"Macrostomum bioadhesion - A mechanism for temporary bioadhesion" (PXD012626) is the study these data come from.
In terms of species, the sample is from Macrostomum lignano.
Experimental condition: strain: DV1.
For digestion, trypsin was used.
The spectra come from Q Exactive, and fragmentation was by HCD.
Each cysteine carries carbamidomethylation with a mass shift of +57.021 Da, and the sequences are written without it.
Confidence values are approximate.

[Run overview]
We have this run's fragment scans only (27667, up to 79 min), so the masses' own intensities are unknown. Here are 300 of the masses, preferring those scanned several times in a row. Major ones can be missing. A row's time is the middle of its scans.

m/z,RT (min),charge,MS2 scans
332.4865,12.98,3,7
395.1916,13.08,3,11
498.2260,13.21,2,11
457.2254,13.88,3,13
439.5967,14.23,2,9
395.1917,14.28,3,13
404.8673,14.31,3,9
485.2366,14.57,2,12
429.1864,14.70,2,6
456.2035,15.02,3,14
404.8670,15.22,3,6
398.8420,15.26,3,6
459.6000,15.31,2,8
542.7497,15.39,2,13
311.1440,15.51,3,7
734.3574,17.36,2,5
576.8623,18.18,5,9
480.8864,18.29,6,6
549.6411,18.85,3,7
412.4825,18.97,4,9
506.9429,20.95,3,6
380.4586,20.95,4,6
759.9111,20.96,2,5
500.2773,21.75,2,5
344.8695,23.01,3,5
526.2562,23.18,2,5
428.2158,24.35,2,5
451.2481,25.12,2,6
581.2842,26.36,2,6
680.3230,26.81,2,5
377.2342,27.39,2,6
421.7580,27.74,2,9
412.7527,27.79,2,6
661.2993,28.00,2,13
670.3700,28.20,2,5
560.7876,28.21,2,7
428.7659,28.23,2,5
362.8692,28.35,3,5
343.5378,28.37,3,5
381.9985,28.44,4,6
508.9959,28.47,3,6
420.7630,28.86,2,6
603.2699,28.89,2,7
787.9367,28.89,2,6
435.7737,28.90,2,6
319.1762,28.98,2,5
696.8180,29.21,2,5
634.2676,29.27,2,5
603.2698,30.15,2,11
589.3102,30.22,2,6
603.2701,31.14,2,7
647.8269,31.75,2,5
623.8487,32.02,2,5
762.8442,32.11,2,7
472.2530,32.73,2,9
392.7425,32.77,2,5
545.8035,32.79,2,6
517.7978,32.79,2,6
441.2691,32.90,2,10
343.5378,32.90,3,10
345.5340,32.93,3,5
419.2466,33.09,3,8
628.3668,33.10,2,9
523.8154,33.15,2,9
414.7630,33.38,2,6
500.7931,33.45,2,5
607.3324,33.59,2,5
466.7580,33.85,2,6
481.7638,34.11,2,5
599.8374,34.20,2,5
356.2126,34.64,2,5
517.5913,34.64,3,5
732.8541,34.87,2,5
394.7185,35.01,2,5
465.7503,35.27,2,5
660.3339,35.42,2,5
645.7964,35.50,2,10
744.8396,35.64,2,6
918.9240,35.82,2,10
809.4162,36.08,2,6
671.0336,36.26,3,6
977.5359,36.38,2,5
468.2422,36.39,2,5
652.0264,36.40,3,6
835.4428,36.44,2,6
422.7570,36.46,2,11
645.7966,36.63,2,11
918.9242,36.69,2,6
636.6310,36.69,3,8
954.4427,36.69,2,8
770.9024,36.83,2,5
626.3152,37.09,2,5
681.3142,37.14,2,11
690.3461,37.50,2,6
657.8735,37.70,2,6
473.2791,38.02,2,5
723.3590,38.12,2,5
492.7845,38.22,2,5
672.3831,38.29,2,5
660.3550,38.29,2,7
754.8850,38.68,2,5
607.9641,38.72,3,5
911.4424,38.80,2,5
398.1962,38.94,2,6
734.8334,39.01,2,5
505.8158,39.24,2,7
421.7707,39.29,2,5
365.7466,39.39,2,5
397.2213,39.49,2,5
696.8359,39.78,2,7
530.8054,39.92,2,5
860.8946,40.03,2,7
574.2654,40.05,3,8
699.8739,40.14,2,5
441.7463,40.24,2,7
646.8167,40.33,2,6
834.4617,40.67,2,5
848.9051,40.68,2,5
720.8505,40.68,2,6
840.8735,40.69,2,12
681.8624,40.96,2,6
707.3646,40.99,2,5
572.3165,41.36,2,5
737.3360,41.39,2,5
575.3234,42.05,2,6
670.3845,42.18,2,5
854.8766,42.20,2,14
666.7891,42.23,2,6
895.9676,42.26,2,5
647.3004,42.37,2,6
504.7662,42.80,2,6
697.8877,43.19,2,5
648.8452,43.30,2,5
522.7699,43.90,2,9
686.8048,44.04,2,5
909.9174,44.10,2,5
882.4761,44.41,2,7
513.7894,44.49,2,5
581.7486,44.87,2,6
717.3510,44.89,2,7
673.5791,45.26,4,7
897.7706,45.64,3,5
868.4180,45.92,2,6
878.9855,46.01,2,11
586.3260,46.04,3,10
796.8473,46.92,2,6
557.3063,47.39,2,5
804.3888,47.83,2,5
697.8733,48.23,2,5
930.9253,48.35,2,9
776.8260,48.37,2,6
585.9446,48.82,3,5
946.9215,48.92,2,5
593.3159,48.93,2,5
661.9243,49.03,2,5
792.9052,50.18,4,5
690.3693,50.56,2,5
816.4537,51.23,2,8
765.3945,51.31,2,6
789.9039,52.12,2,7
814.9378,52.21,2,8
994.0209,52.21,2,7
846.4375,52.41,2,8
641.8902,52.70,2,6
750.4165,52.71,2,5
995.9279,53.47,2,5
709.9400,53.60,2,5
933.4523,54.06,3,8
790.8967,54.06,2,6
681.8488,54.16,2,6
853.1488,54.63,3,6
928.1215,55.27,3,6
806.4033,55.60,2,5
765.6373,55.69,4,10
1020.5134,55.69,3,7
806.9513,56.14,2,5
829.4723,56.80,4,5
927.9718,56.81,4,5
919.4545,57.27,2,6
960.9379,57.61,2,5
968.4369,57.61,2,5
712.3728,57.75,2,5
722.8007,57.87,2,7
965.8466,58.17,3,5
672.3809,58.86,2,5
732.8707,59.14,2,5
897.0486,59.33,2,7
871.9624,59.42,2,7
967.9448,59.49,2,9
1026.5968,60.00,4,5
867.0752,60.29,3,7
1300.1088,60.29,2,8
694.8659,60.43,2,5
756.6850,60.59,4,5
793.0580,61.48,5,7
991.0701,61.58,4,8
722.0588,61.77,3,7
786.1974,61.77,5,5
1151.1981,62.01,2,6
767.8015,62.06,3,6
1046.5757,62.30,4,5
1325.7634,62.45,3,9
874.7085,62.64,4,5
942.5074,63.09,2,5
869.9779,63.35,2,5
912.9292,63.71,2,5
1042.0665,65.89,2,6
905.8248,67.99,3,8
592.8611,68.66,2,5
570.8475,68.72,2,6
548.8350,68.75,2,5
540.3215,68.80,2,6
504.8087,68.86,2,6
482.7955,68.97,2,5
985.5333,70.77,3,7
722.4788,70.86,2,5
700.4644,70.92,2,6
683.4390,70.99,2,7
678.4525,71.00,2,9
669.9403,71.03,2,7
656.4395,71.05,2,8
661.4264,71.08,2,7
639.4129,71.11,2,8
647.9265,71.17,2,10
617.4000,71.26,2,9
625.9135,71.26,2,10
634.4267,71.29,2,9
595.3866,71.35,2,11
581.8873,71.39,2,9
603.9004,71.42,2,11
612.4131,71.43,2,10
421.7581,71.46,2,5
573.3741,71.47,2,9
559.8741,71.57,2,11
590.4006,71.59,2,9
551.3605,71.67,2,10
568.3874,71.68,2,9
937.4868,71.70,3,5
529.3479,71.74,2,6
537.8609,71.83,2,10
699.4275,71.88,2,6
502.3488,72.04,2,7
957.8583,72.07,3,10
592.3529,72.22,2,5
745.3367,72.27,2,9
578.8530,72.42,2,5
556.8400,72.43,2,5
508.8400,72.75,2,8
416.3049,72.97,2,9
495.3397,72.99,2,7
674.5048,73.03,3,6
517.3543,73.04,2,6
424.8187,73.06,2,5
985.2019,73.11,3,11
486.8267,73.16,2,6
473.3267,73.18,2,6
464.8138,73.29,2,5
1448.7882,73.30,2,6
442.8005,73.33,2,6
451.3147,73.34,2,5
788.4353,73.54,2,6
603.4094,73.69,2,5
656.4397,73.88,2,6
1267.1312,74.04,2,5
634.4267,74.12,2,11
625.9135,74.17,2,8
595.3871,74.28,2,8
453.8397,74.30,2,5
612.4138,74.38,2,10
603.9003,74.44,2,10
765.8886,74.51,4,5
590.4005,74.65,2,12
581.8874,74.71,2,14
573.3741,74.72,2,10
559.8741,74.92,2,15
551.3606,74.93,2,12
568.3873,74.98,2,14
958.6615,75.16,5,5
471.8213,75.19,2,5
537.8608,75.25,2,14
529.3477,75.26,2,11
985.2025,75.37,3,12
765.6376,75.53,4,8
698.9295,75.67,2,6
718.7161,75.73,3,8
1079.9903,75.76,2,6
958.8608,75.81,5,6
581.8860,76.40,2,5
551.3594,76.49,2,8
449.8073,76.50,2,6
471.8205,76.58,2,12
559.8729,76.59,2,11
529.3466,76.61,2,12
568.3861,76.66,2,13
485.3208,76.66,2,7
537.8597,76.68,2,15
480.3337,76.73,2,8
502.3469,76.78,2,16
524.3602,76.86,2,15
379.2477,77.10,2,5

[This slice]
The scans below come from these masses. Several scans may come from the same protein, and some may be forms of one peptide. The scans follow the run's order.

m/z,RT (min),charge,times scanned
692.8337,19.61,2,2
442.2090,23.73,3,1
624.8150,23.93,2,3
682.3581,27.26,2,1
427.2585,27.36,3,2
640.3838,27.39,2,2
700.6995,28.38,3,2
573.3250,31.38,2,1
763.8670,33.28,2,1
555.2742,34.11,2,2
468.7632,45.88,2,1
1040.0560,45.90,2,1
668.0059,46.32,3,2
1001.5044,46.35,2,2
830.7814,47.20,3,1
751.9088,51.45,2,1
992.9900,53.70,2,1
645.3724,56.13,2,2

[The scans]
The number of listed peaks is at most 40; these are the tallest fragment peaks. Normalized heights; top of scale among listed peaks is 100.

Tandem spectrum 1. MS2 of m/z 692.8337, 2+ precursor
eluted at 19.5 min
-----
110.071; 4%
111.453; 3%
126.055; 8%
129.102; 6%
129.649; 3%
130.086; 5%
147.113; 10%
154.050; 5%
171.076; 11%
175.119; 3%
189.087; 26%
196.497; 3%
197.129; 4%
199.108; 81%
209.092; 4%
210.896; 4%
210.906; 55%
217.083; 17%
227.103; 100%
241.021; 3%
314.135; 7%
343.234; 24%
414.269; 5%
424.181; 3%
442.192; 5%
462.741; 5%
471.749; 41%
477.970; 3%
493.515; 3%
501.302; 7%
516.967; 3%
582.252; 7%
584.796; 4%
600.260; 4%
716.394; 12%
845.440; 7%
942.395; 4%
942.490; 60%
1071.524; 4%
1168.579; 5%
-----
First choice: SEPEPESQSAPVK
Probability: 99%
Source protein: Uncharacterized protein (BOX15_Mlig005470g1, A0A267GML3)
Marked peaks:
y1-H2O 129.102
y1-NH3 130.086
y1 147.113
a2 189.087
internal PV 197.129
internal EP-CO 199.108
internal EP-H2O 209.092
b2 217.083
internal EP 227.103
b3 314.135
y3 343.234
y4 414.269
internal PESQ 442.192
y9-H2O++ 462.741
y9++ 471.749
y5 501.302
y11++ 584.796
internal PESQSA 600.260
y7 716.394
y8 845.440
y9 942.490
y10 1071.524
y11 1168.579

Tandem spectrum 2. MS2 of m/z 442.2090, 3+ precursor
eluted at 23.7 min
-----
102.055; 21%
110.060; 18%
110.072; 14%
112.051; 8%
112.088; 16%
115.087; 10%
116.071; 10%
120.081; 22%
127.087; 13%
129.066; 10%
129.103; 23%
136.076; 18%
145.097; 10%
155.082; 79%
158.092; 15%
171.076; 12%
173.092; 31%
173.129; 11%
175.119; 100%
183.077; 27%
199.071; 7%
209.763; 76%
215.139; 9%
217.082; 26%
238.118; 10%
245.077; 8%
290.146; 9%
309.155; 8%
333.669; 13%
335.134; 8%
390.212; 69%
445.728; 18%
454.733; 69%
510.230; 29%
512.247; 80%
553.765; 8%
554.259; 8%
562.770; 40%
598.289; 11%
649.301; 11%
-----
First choice: EATDELRGYDR
Probability: 99%
Source protein: Uncharacterized protein (BOX15_Mlig005470g1, A0A267GML3)
Marked peaks:
a1 102.055
Imm-R-NH3 112.088
Imm-Y 136.076
y1-NH3 158.092
a2 173.092
y1 175.119
b2-H2O 183.077
internal TD-H2O 199.071
internal TD 217.082
internal DE 245.077
y2 290.146
y5++ 333.669
y6++ 390.212
y7-H2O++ 445.728
y7++ 454.733
y4 510.230
y8++ 512.247
y9-H2O++ 553.765
y9-NH3++ 554.259
y9++ 562.770
y10++ 598.289
y5-NH3 649.301

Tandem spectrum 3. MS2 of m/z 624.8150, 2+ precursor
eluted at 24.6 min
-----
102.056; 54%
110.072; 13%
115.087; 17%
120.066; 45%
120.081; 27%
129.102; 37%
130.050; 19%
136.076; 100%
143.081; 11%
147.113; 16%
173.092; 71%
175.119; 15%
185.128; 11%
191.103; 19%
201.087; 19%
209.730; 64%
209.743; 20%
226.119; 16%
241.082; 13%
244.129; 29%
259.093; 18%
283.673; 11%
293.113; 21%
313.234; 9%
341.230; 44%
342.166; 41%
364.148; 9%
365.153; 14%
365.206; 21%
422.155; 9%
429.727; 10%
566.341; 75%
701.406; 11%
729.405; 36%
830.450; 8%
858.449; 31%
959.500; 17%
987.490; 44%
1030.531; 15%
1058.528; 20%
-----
First choice: RLAPQYEEAAT
Probability: 99%
Source protein: Uncharacterized protein (BOX15_Mlig005470g1, A0A267GML3)
Marked peaks:
y1-H2O 102.056
internal AA-CO 115.087
y1 120.066
Imm-Y 136.076
internal AA 143.081
y2-H2O 173.092
internal LA 185.128
y2 191.103
internal EA 201.087
internal PQ 226.119
internal EE-H2O 241.082
y3-H2O 244.129
internal EE 259.093
b5++ 283.673
internal YE 293.113
a3 313.234
b3 341.230
b6++ 365.206
internal YEE 422.155
b7++ 429.727
b5 566.341
a6 701.406
b6 729.405
a7 830.450
b7 858.449
a8 959.500
b8 987.490
a9 1030.531
b9 1058.528

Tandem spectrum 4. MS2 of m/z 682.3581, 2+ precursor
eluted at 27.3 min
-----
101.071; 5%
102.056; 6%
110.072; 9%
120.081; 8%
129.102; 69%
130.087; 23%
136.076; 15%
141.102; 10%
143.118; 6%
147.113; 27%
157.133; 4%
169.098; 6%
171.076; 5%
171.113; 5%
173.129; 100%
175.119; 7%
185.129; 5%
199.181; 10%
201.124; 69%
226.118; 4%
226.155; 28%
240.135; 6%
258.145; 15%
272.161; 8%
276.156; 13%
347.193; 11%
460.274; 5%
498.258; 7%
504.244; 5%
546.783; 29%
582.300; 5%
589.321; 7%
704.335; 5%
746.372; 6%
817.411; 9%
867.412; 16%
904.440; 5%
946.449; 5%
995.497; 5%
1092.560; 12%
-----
First choice: SLAPKYDELAEK
Probability: 99%
Source protein: Uncharacterized protein (BOX15_Mlig005470g1, A0A267GML3)
Marked peaks:
Imm-E 102.056
y1-H2O 129.102
y1-NH3 130.087
Imm-Y 136.076
internal AP-CO 141.102
y1 147.113
internal LA-CO 157.133
internal AP 169.098
a2 173.129
internal LA 185.129
b2 201.124
internal PK 226.155
y2-H2O 258.145
b3 272.161
y2 276.156
y3 347.193
y4 460.274
y8++ 498.258
internal PKYD 504.244
y9++ 546.783
y10++ 582.300
y5 589.321
internal PKYDEL 746.372
y7 867.412
b8 904.440
y8 995.497
y9 1092.560

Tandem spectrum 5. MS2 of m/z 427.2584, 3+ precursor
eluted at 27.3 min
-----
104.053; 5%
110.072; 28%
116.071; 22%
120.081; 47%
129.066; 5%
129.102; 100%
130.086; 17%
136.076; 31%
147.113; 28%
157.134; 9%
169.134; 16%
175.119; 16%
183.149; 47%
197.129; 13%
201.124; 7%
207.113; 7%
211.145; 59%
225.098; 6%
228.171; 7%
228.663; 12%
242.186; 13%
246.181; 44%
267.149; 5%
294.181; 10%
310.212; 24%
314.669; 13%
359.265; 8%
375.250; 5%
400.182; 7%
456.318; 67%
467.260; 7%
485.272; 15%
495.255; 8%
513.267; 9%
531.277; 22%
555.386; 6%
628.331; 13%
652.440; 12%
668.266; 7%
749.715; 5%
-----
First choice: LKSSDPPVPLVK
Probability: 99%
Source protein: Uncharacterized protein (BOX15_Mlig005470g1, A0A267GML3)
Marked peaks:
y1-H2O 129.102
y1-NH3 130.086
y1 147.113
y2-H2O 228.171
y4++ 228.663
b2 242.186
y2 246.181
internal PPV 294.181
internal VPL 310.212
b6++ 314.669
y3 359.265
y7++ 375.250
y4 456.318
b5-H2O 513.267
b5 531.277
y5 555.386
b6 628.331
y6 652.440

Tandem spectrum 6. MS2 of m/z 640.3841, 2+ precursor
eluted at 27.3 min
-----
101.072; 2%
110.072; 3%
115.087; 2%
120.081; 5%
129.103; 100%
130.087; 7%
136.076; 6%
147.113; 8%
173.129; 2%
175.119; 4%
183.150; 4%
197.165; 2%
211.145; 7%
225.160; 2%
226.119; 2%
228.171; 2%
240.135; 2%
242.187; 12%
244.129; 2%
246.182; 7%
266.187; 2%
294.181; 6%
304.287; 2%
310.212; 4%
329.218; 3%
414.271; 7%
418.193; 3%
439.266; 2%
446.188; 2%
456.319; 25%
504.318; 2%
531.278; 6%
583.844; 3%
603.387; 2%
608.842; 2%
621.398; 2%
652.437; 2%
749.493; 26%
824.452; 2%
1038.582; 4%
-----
The same neutral mass as scan 5, at another charge and at about the same time. Shared peaks include scan 5's b2, b5, y1, y2, y4 and y6.
First choice: LKSSDPPVPLVK
Probability: 99%
Source protein: Uncharacterized protein (BOX15_Mlig005470g1, A0A267GML3)
Marked peaks:
y1-H2O 129.103
y1-NH3 130.087
y1 147.113
b2-NH3 225.160
y2-H2O 228.171
b2 242.187
y2 246.182
internal PPV 294.181
internal VPL 310.212
b3 329.218
internal KSSD 418.193
y4 456.319
internal PPVPL 504.318
b5 531.278
y11++ 583.844
internal PPVPLV 603.387
y6 652.437
y7 749.493
b8 824.452
y10 1038.582

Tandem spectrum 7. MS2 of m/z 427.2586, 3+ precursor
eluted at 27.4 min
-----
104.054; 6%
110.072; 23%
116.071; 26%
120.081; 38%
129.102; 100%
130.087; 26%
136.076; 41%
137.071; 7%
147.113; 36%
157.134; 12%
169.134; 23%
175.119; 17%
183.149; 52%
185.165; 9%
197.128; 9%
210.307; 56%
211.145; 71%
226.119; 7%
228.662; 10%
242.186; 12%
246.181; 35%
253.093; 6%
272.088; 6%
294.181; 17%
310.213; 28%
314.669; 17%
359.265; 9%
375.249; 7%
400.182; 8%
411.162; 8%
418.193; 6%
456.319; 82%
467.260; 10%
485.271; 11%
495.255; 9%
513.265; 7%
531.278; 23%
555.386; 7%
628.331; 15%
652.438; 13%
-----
The same neutral mass as scan 6, at another charge and at about the same time. Shared peaks include scan 6's b2, b5, y1, y2, y4 and y6.
First choice: LKSSDPPVPLVK
Probability: 99%
Source protein: Uncharacterized protein (BOX15_Mlig005470g1, A0A267GML3)
Marked peaks:
y1-H2O 129.102
y1-NH3 130.087
y1 147.113
y4++ 228.662
b2 242.186
y2 246.181
internal PPV 294.181
internal VPL 310.213
b6++ 314.669
y3 359.265
y7++ 375.249
internal KSSD 418.193
y4 456.319
b5-H2O 513.265
b5 531.278
y5 555.386
b6 628.331
y6 652.438

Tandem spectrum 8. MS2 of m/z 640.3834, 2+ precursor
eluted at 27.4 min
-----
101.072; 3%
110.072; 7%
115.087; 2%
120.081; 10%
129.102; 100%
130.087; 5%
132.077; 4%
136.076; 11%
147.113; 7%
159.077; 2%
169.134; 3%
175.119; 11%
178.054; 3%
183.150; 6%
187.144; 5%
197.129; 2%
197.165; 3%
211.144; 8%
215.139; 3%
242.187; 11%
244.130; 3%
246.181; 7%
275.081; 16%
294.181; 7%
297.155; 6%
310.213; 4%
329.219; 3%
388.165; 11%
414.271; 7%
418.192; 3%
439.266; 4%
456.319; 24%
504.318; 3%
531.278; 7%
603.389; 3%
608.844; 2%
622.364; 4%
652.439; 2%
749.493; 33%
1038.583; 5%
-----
The same neutral mass as scan 5, in a different charge state and at about the same time. Recurring here: that scan's b2, b5, y1, y2, y4 and y6.
First choice: LKSSDPPVPLVK
Probability: 99%
Source protein: Uncharacterized protein (BOX15_Mlig005470g1, A0A267GML3)
Marked peaks:
y1-H2O 129.102
y1-NH3 130.087
y1 147.113
b2 242.187
y2 246.181
internal PPV 294.181
internal VPL 310.213
b3 329.219
internal KSSD 418.192
y4 456.319
internal PPVPL 504.318
b5 531.278
internal PPVPLV 603.389
y6 652.439
y7 749.493
y10 1038.583

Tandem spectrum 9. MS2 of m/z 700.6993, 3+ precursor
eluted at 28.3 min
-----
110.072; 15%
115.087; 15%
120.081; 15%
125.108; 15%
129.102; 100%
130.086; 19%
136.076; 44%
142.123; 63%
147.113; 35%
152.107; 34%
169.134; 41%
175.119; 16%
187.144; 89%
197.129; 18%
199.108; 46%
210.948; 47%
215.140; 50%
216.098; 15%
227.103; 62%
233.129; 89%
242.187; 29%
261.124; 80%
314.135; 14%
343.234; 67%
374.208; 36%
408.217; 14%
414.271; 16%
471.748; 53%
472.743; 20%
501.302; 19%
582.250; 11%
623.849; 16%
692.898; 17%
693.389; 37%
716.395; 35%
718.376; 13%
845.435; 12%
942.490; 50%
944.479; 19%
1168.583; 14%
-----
Relative to scan 1, the neutral mass is about 715.42 Da heavier. Shared peaks include that scan's y3, y4, y5, y7, y8, y9, y9++ and y11.
First choice: LTPYLKSEPEPESQSAPVK
Probability: 99%
Source protein: Uncharacterized protein (BOX15_Mlig005470g1, A0A267GML3)
Marked peaks:
y1-H2O 129.102
y1-NH3 130.086
Imm-Y 136.076
y1 147.113
a2 187.144
b2-H2O 197.129
b2 215.140
internal SEP 314.135
y3 343.234
internal PYL 374.208
y4 414.271
y9++ 471.748
y5 501.302
y7 716.395
internal PYLKSE 718.376
y8 845.435
y9 942.490
y11 1168.583

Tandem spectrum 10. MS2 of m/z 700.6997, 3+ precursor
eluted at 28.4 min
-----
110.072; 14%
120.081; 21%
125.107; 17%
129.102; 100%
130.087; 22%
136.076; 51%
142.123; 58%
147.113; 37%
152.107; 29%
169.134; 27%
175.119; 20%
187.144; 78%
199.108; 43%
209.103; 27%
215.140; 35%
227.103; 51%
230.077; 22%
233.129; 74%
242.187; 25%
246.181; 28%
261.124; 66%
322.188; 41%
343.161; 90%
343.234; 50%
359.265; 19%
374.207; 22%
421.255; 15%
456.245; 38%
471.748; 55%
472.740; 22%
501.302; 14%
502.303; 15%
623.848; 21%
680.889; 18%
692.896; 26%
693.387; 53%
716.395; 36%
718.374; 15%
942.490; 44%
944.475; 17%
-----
The same precursor as scan 9 and at about the same time. Shared peaks include scan 9's b2, y1, y3, y5, y7, y9 and y9++.
First choice: LTPYLKSEPEPESQSAPVK
Probability: 90%
Source protein: Uncharacterized protein (BOX15_Mlig005470g1, A0A267GML3)
Marked peaks:
y1-H2O 129.102
y1-NH3 130.087
Imm-Y 136.076
y1 147.113
a2 187.144
b2 215.140
y2 246.181
y3 343.234
internal PYL 374.207
y9++ 471.748
y5 501.302
internal PYLK 502.303
y7 716.395
internal PYLKSE 718.374
y9 942.490

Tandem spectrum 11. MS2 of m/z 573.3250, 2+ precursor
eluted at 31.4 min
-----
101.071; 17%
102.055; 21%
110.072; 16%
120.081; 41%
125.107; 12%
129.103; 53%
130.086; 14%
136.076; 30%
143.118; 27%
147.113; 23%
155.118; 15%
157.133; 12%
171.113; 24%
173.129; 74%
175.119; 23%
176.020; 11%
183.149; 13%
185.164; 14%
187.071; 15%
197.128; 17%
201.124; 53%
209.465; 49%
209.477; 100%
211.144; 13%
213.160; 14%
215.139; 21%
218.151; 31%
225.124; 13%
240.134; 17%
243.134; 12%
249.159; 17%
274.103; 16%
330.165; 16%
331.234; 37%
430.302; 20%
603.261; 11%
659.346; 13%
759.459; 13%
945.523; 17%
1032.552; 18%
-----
First choice: LSGETDLVIAK
Probability: 99%
Source protein: Uncharacterized protein (BOX15_Mlig005470g1, A0A267GML3)
Marked peaks:
Imm-E 102.055
y1-H2O 129.103
y1-NH3 130.086
y1 147.113
a2 173.129
b2 201.124
y2 218.151
b3-H2O 240.134
internal SGE 274.103
internal TDL 330.165
y3 331.234
y4 430.302
b6 603.261
y7 759.459
y9 945.523
y10 1032.552

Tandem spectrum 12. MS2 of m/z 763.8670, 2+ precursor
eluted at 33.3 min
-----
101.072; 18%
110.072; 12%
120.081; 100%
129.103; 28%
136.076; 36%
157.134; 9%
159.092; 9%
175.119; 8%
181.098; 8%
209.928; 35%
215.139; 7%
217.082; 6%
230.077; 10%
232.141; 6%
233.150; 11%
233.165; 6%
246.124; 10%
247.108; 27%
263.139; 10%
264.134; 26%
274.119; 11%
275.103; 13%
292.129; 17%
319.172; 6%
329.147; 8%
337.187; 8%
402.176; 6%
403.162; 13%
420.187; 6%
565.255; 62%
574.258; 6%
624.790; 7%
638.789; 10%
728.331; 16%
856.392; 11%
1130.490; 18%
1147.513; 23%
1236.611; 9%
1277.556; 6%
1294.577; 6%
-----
First choice: QYQGGREVNDFIT
Probability: 70%
Alternative assignments: something unlisted, probability 30%
Source protein: Uncharacterized protein (BOX15_Mlig005470g1, A0A267GML3), if the peptide is right
Marked peaks:
a1 101.072
Imm-F 120.081
Imm-Y 136.076
y2-H2O 215.139
internal ND 230.077
y2 233.150
a2 264.134
b2-H2O 274.119
b2-NH3 275.103
b2 292.129
internal VND 329.147
b3-H2O 402.176
b3-NH3 403.162
b3 420.187
b10-H2O++ 565.255
b10++ 574.258
b11-H2O++ 638.789
b10-NH3 1130.490
b10 1147.513
b11-NH3 1277.556
b11 1294.577

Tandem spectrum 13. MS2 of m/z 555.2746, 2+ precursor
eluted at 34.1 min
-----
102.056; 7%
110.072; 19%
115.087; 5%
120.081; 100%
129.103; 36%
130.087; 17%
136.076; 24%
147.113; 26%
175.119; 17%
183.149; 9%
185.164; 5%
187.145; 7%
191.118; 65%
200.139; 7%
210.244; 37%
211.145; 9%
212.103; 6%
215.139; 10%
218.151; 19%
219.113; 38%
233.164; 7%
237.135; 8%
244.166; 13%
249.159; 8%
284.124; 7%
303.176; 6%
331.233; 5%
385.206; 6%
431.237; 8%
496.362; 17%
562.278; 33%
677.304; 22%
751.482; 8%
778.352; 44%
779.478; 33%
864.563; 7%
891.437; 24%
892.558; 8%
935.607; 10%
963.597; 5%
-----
First choice: AFLTDMQAGR
Probability: 99%
Source protein: Uncharacterized protein (BOX15_Mlig005470g1, A0A267GML3)
Marked peaks:
Imm-F 120.081
y1 175.119
internal LT-CO 187.145
a2 191.118
internal LT 215.139
b2 219.113
y3 303.176
y4 431.237
y5 562.278
y6 677.304
y7 778.352
y8 891.437

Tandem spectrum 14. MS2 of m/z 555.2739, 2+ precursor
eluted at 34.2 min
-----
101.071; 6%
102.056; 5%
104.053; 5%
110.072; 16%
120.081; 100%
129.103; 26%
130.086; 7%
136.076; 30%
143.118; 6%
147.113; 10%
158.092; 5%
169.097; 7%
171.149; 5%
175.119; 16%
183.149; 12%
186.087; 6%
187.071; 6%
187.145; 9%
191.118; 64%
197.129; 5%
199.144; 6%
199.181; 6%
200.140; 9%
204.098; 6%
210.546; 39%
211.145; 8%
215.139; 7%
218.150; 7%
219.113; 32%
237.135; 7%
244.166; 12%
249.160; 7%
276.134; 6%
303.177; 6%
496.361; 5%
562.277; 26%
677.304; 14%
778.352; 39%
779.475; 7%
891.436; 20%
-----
Same precursor as scan 13 and at about the same time. Recurring here: scan 13's b2, y1, y3, y5, y6, y7 and y8.
First choice: AFLTDMQAGR
Probability: 99%
Source protein: Uncharacterized protein (BOX15_Mlig005470g1, A0A267GML3)
Marked peaks:
Imm-Q 101.071
Imm-M 104.053
Imm-F 120.081
y1-NH3 158.092
y1 175.119
internal LT-CO 187.145
a2 191.118
internal LT-H2O 197.129
internal LT 215.139
b2 219.113
y3 303.177
y5 562.277
y6 677.304
y7 778.352
y8 891.436

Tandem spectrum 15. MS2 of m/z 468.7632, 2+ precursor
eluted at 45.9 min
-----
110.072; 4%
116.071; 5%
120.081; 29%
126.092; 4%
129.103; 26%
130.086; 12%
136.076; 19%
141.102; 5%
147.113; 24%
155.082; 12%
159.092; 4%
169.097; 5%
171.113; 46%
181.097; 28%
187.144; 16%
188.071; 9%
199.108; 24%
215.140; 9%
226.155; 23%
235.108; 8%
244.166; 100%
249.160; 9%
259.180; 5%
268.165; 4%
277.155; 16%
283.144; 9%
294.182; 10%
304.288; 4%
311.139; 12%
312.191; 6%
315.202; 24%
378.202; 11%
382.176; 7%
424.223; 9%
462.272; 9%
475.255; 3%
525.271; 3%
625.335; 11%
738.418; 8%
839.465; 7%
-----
First choice: PTIYFAPK
Probability: 99%
Source protein: Uncharacterized protein (BOX15_Mlig005470g1, A0A267GML3)
Marked peaks:
Imm-F 120.081
y1-H2O 129.103
y1-NH3 130.086
Imm-Y 136.076
internal AP-CO 141.102
y1 147.113
internal AP 169.097
a2 171.113
b2-H2O 181.097
internal TI-CO 187.144
b2 199.108
internal TI 215.140
y2-H2O 226.155
y2 244.166
internal IY-CO 249.160
internal IY 277.155
internal YF-CO 283.144
b3-H2O 294.182
internal YF 311.139
b3 312.191
y3 315.202
internal TIY 378.202
internal YFA 382.176
internal IYF 424.223
y4 462.272
b4 475.255
internal TIYF 525.271
y5 625.335
y6 738.418
y7 839.465

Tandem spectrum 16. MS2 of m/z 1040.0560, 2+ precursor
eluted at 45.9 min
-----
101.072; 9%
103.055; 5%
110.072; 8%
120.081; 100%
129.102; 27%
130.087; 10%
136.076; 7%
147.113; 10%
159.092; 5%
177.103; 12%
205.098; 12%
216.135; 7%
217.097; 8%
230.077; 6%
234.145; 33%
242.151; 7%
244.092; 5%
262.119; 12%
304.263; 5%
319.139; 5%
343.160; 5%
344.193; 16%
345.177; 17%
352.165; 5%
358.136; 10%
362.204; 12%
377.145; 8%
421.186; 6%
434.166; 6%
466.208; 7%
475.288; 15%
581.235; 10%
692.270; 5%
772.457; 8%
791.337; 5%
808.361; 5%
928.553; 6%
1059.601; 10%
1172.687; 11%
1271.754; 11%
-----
First choice: FGFNDQVVIMRPTVLQSK
Probability: 99%
Source protein: Uncharacterized protein (BOX15_Mlig005470g1, A0A267GML3)
Marked peaks:
Imm-Q 101.072
Imm-F 120.081
y1-H2O 129.102
y1-NH3 130.087
y1 147.113
a2 177.103
b2 205.098
y2-H2O 216.135
internal ND 230.077
y2 234.145
internal LQ 242.151
internal DQ 244.092
internal FN 262.119
internal GFN 319.139
internal DQV 343.160
y3-H2O 344.193
y3-NH3 345.177
b3 352.165
internal NDQ 358.136
y3 362.204
internal FND 377.145
internal GFND 434.166
b4 466.208
y4 475.288
b5 581.235
b6-NH3 692.270
y7 772.457
b7-NH3 791.337
b7 808.361
y8 928.553
y9 1059.601
y10 1172.687
y11 1271.754

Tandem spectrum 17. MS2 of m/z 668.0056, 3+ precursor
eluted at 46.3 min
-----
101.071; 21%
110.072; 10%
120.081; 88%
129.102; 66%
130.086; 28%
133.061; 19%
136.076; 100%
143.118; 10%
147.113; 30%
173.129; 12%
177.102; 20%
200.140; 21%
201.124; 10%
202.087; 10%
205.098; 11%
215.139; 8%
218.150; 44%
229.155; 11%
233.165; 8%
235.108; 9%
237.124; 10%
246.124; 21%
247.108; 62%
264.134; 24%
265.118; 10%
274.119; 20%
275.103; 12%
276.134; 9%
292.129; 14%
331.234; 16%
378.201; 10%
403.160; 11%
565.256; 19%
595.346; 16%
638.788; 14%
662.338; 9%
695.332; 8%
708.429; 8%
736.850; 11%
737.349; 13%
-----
First choice: QYQGGREVNDFITYLAK
Probability: 90%
Source protein: Uncharacterized protein (BOX15_Mlig005470g1, A0A267GML3)
Marked peaks:
a1 101.071
Imm-F 120.081
y1-H2O 129.102
y1-NH3 130.086
Imm-Y 136.076
y1 147.113
y2-H2O 200.140
y2-NH3 201.124
internal IT 215.139
y2 218.150
internal TY-CO 237.124
internal TY-H2O 247.108
a2 264.134
internal TY 265.118
b2-H2O 274.119
b2-NH3 275.103
b2 292.129
y3 331.234
internal ITY 378.201
b3-NH3 403.160
b10-H2O++ 565.256
y5 595.346
b11-H2O++ 638.788
b12-H2O++ 695.332
y6 708.429

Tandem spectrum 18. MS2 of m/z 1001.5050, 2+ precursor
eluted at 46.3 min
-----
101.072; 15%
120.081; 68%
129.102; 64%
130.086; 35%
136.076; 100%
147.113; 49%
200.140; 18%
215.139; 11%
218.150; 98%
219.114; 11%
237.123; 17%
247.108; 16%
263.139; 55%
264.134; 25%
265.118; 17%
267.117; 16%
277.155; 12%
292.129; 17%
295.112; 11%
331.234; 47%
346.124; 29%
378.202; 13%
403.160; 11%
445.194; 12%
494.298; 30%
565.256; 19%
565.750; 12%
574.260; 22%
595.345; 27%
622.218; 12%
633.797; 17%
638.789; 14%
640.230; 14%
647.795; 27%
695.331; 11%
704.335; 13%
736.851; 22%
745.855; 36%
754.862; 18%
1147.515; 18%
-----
The same neutral mass as scan 17, at another charge and at about the same time. Shared peaks include that scan's b2, y1, y2, y3 and y5.
First choice: QYQGGREVNDFITYLAK
Probability: 99%
Source protein: Uncharacterized protein (BOX15_Mlig005470g1, A0A267GML3)
Marked peaks:
a1 101.072
Imm-F 120.081
y1-H2O 129.102
y1-NH3 130.086
Imm-Y 136.076
y1 147.113
y2-H2O 200.140
internal IT 215.139
y2 218.150
internal TY-CO 237.123
internal TY-H2O 247.108
a2 264.134
internal TY 265.118
internal YL 277.155
b2 292.129
y3 331.234
internal ITY 378.202
b3-NH3 403.160
y4 494.298
b10-H2O++ 565.256
b10-NH3++ 565.750
b10++ 574.260
y5 595.345
b11-H2O++ 638.789
b11++ 647.795
b12-H2O++ 695.331
b12++ 704.335
b13-H2O++ 745.855
b13++ 754.862
b10 1147.515

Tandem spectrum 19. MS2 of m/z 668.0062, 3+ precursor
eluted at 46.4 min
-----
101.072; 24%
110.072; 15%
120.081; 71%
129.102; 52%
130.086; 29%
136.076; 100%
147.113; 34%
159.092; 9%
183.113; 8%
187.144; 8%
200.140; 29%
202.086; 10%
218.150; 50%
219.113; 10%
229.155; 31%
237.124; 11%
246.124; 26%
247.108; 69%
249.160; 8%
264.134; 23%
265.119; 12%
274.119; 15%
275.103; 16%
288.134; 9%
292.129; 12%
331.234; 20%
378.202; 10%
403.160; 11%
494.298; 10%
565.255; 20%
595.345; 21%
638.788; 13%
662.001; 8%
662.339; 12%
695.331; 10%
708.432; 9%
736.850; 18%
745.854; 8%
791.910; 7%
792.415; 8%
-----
The same neutral mass as scan 18, at another charge and at about the same time. The peaks in common include that scan's b2, y1, y2, y3, y4 and y5.
First choice: QYQGGREVNDFITYLAK
Probability: 99%
Source protein: Uncharacterized protein (BOX15_Mlig005470g1, A0A267GML3)
Marked peaks:
a1 101.072
Imm-F 120.081
y1-H2O 129.102
y1-NH3 130.086
Imm-Y 136.076
y1 147.113
y2-H2O 200.140
y2 218.150
internal TY-CO 237.124
internal TY-H2O 247.108
a2 264.134
internal TY 265.119
b2-H2O 274.119
b2-NH3 275.103
b2 292.129
y3 331.234
internal ITY 378.202
b3-NH3 403.160
y4 494.298
b10-H2O++ 565.255
y5 595.345
b11-H2O++ 638.788
p-H2O+++ 662.001
p-H2O+++ M+1 662.339
b12-H2O++ 695.331
y6 708.432
b13-H2O++ 745.854
y14++ 791.910
y14++ M+1 792.415

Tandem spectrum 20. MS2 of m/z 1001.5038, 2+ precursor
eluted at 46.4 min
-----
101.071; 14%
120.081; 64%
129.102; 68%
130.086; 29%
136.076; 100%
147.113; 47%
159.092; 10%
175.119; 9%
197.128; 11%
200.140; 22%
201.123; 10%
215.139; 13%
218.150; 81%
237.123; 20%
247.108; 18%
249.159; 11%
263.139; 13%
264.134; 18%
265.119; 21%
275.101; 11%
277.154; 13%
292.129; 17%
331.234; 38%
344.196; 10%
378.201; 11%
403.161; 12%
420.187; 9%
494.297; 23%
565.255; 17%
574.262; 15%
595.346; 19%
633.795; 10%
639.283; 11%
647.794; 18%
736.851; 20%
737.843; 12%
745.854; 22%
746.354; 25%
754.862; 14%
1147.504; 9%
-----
The same neutral mass as scan 17, at another charge and at about the same time. Recurring here: that scan's b2, y1, y2, y3 and y5.
First choice: QYQGGREVNDFITYLAK
Probability: 99%
Source protein: Uncharacterized protein (BOX15_Mlig005470g1, A0A267GML3)
Marked peaks:
a1 101.071
Imm-F 120.081
y1-H2O 129.102
y1-NH3 130.086
Imm-Y 136.076
y1 147.113
internal IT-H2O 197.128
y2-H2O 200.140
y2-NH3 201.123
internal IT 215.139
y2 218.150
internal TY-CO 237.123
internal TY-H2O 247.108
internal YL-CO 249.159
a2 264.134
internal TY 265.119
b2-NH3 275.101
internal YL 277.154
b2 292.129
y3 331.234
internal ITY 378.201
b3-NH3 403.161
b3 420.187
y4 494.297
b10-H2O++ 565.255
b10++ 574.262
y5 595.346
b11-NH3++ 639.283
b11++ 647.794
b13-H2O++ 745.854
b13-H2O++ M+1 746.354
b13++ 754.862
b10 1147.504

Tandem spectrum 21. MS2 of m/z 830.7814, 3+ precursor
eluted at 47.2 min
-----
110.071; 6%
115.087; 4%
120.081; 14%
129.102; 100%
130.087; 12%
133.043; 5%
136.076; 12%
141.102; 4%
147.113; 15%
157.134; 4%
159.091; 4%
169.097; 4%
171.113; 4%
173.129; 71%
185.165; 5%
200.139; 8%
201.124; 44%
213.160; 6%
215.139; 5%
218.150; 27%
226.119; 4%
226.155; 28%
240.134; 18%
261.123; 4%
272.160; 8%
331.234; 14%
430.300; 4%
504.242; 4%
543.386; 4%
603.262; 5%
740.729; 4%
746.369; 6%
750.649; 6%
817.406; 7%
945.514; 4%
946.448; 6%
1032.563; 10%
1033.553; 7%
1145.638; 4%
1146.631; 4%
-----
Compared with scan 4, this peptide measures about 1126.62 Da heavier. Recurring here: that scan's b2, b3 and y1.
First choice: SLAPKYDELAEKLSGETDLVIAK
Probability: 90%
Source protein: Uncharacterized protein (BOX15_Mlig005470g1, A0A267GML3)
Marked peaks:
y1-H2O 129.102
y1-NH3 130.087
Imm-Y 136.076
internal AP-CO 141.102
y1 147.113
internal AP 169.097
a2 173.129
internal LV-CO 185.165
y2-H2O 200.139
b2 201.124
internal LV 213.160
y2 218.150
internal PK 226.155
b3 272.160
y3 331.234
y4 430.300
internal PKYD 504.242
y5 543.386
internal PKYDEL 746.369
y9 945.514
y10 1032.563
y11 1145.638

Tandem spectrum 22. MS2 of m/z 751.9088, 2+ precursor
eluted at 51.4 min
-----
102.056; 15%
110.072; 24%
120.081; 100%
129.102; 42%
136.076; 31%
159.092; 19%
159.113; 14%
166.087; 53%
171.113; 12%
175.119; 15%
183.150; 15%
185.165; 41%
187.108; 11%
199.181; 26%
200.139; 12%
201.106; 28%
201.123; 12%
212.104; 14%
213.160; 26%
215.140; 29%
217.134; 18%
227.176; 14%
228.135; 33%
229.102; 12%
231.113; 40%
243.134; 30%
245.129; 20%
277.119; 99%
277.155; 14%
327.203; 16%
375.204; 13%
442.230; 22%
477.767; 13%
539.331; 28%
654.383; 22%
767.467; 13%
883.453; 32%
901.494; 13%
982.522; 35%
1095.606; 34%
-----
First choice: LVNDPTKDVLIEF
Probability: 99%
Source protein: Uncharacterized protein (BOX15_Mlig005470g1, A0A267GML3)
Marked peaks:
Imm-E 102.056
Imm-F 120.081
y1 166.087
a2 185.165
internal LI-CO 199.181
b2 213.160
internal IE-CO 215.140
internal LI 227.176
internal IE 243.134
y2-H2O 277.119
b3 327.203
b4 442.230
internal PTKDVL 654.383
b8 883.453
b9 982.522
b10 1095.606

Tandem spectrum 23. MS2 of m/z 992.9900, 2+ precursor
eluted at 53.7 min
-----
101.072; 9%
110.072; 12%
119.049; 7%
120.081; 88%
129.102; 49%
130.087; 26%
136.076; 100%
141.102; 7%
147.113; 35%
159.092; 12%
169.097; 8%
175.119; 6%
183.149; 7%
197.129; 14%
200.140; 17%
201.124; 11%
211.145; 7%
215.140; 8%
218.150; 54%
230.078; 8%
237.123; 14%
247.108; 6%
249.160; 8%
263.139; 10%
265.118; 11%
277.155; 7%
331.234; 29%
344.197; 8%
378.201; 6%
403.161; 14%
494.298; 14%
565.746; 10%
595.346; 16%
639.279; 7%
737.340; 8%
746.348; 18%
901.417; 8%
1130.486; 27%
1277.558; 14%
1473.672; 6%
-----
Compared with scan 20, this peptide measures about 17.03 Da lighter. Recurring here: that scan's y1, y2, y3, y4 and y5. Moved by the same mass, divided by the ion's charge: that scan's b3 to 403.161, b10 to 1130.486, b10++ to 565.746, b11++ to 639.279, b13++ to 746.348.
First choice: (-17.03)-QYQGGREVNDFITYLAK
Probability: 99%
Source protein: Uncharacterized protein (BOX15_Mlig005470g1, A0A267GML3)
Marked peaks:
Imm-Q 101.072
Imm-F 120.081
y1-H2O 129.102
y1-NH3 130.087
Imm-Y 136.076
y1 147.113
internal IT-H2O 197.129
y2-H2O 200.140
y2-NH3 201.124
internal IT 215.140
y2 218.150
internal ND 230.078
internal TY-CO 237.123
a2 247.108
internal YL-CO 249.160
internal TY 265.118
internal YL 277.155
y3 331.234
internal ITY 378.201
b3 403.161
y4 494.298
b10++ 565.746
y5 595.346
b11++ 639.279
b13-H2O++ 737.340
b13++ 746.348
b8 901.417
b10 1130.486
b11 1277.558
b13-H2O 1473.672

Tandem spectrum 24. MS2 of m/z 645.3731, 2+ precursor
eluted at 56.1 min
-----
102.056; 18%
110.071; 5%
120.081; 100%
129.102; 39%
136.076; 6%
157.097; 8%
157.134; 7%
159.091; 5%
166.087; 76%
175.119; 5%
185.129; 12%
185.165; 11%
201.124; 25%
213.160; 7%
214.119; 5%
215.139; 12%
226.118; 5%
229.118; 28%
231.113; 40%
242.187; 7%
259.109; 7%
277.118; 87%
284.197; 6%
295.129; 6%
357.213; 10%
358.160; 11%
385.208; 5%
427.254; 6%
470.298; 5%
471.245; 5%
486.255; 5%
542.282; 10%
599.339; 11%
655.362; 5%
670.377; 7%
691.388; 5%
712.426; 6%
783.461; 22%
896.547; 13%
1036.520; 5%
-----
First choice: IKDLEIALVEF
Probability: 99%
Source protein: Uncharacterized protein (BOX15_Mlig005470g1, A0A267GML3)
Marked peaks:
Imm-E 102.056
Imm-F 120.081
internal IA-CO 157.134
y1 166.087
internal IA 185.129
internal LV-CO 185.165
internal DL-CO 201.124
internal LV 213.160
internal DL 229.118
b2 242.187
y2-H2O 277.118
internal ALV 284.197
y2 295.129
b3 357.213
internal DLE 358.160
internal LEIA 427.254
b4 470.298
internal DLEI 471.245
internal KDLE 486.255
b5 599.339
b6 712.426
b7 783.461
b8 896.547

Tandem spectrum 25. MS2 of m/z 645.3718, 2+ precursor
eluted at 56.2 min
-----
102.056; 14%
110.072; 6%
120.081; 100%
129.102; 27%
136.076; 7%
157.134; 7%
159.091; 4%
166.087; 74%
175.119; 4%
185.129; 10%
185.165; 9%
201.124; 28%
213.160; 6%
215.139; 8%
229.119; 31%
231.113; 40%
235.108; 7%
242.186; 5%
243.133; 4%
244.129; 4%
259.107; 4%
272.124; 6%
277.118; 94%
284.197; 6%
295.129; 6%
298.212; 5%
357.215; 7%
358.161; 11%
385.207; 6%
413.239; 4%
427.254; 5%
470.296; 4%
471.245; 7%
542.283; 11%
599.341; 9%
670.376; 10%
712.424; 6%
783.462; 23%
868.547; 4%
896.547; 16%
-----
Same precursor as scan 24 and at about the same time. The peaks in common include scan 24's b3, b4, b5, b6, b7, b8, y1 and y2.
First choice: IKDLEIALVEF
Probability: 99%
Source protein: Uncharacterized protein (BOX15_Mlig005470g1, A0A267GML3)
Marked peaks:
Imm-E 102.056
Imm-F 120.081
internal IA-CO 157.134
y1 166.087
internal IA 185.129
internal LV-CO 185.165
internal DL-CO 201.124
internal LV 213.160
internal LE-CO 215.139
internal DL 229.119
b2 242.186
internal LE 243.133
internal KD 244.129
y2-H2O 277.118
internal ALV 284.197
y2 295.129
internal IAL 298.212
b3 357.215
internal DLE 358.161
internal ALVE 413.239
internal LEIA 427.254
b4 470.296
internal DLEI 471.245
b5 599.341
b6 712.424
b7 783.462
a8 868.547
b8 896.547

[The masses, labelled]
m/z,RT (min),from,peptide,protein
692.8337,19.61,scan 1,SEPEPESQSAPVK,Uncharacterized protein (A0A267GML3)
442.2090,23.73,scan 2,EATDELRGYDR,Uncharacterized protein (A0A267GML3)
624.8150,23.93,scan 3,RLAPQYEEAAT,Uncharacterized protein (A0A267GML3)
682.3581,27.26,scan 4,SLAPKYDELAEK,Uncharacterized protein (A0A267GML3)
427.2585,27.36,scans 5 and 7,LKSSDPPVPLVK,Uncharacterized protein (A0A267GML3)
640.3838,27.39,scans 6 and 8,LKSSDPPVPLVK,Uncharacterized protein (A0A267GML3)
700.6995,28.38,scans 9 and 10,LTPYLKSEPEPESQSAPVK,Uncharacterized protein (A0A267GML3)
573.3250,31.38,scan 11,LSGETDLVIAK,Uncharacterized protein (A0A267GML3)
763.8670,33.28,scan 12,QYQGGREVNDFIT (uncertain),"Uncharacterized protein (A0A267GML3), if the peptide is right"
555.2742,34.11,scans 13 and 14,AFLTDMQAGR,Uncharacterized protein (A0A267GML3)
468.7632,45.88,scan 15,PTIYFAPK,Uncharacterized protein (A0A267GML3)
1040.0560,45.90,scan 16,FGFNDQVVIMRPTVLQSK,Uncharacterized protein (A0A267GML3)
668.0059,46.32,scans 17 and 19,QYQGGREVNDFITYLAK,Uncharacterized protein (A0A267GML3)
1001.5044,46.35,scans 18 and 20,QYQGGREVNDFITYLAK,Uncharacterized protein (A0A267GML3)
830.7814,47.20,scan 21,SLAPKYDELAEKLSGETDLVIAK,Uncharacterized protein (A0A267GML3)
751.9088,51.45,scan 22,LVNDPTKDVLIEF,Uncharacterized protein (A0A267GML3)
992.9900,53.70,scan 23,(-17.03)-QYQGGREVNDFITYLAK,Uncharacterized protein (A0A267GML3)
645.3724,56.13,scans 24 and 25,IKDLEIALVEF,Uncharacterized protein (A0A267GML3)

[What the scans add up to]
- Scans 1, 2, 3, 4, 5, 6, 7, 8, 9, 10, 11, 13, 14, 15, 16, 17, 18, 19, 20, 21, 22, 23, 24 and 25: 14 peptides of Uncharacterized protein (BOX15_Mlig005470g1, A0A267GML3). These scans cover residues 34-44, 54-64, 66-77, 191-208, 339-367, 377-389, 399-421, 439-446 and 454-481 of its 490 residues. Scan 12 may belong here too.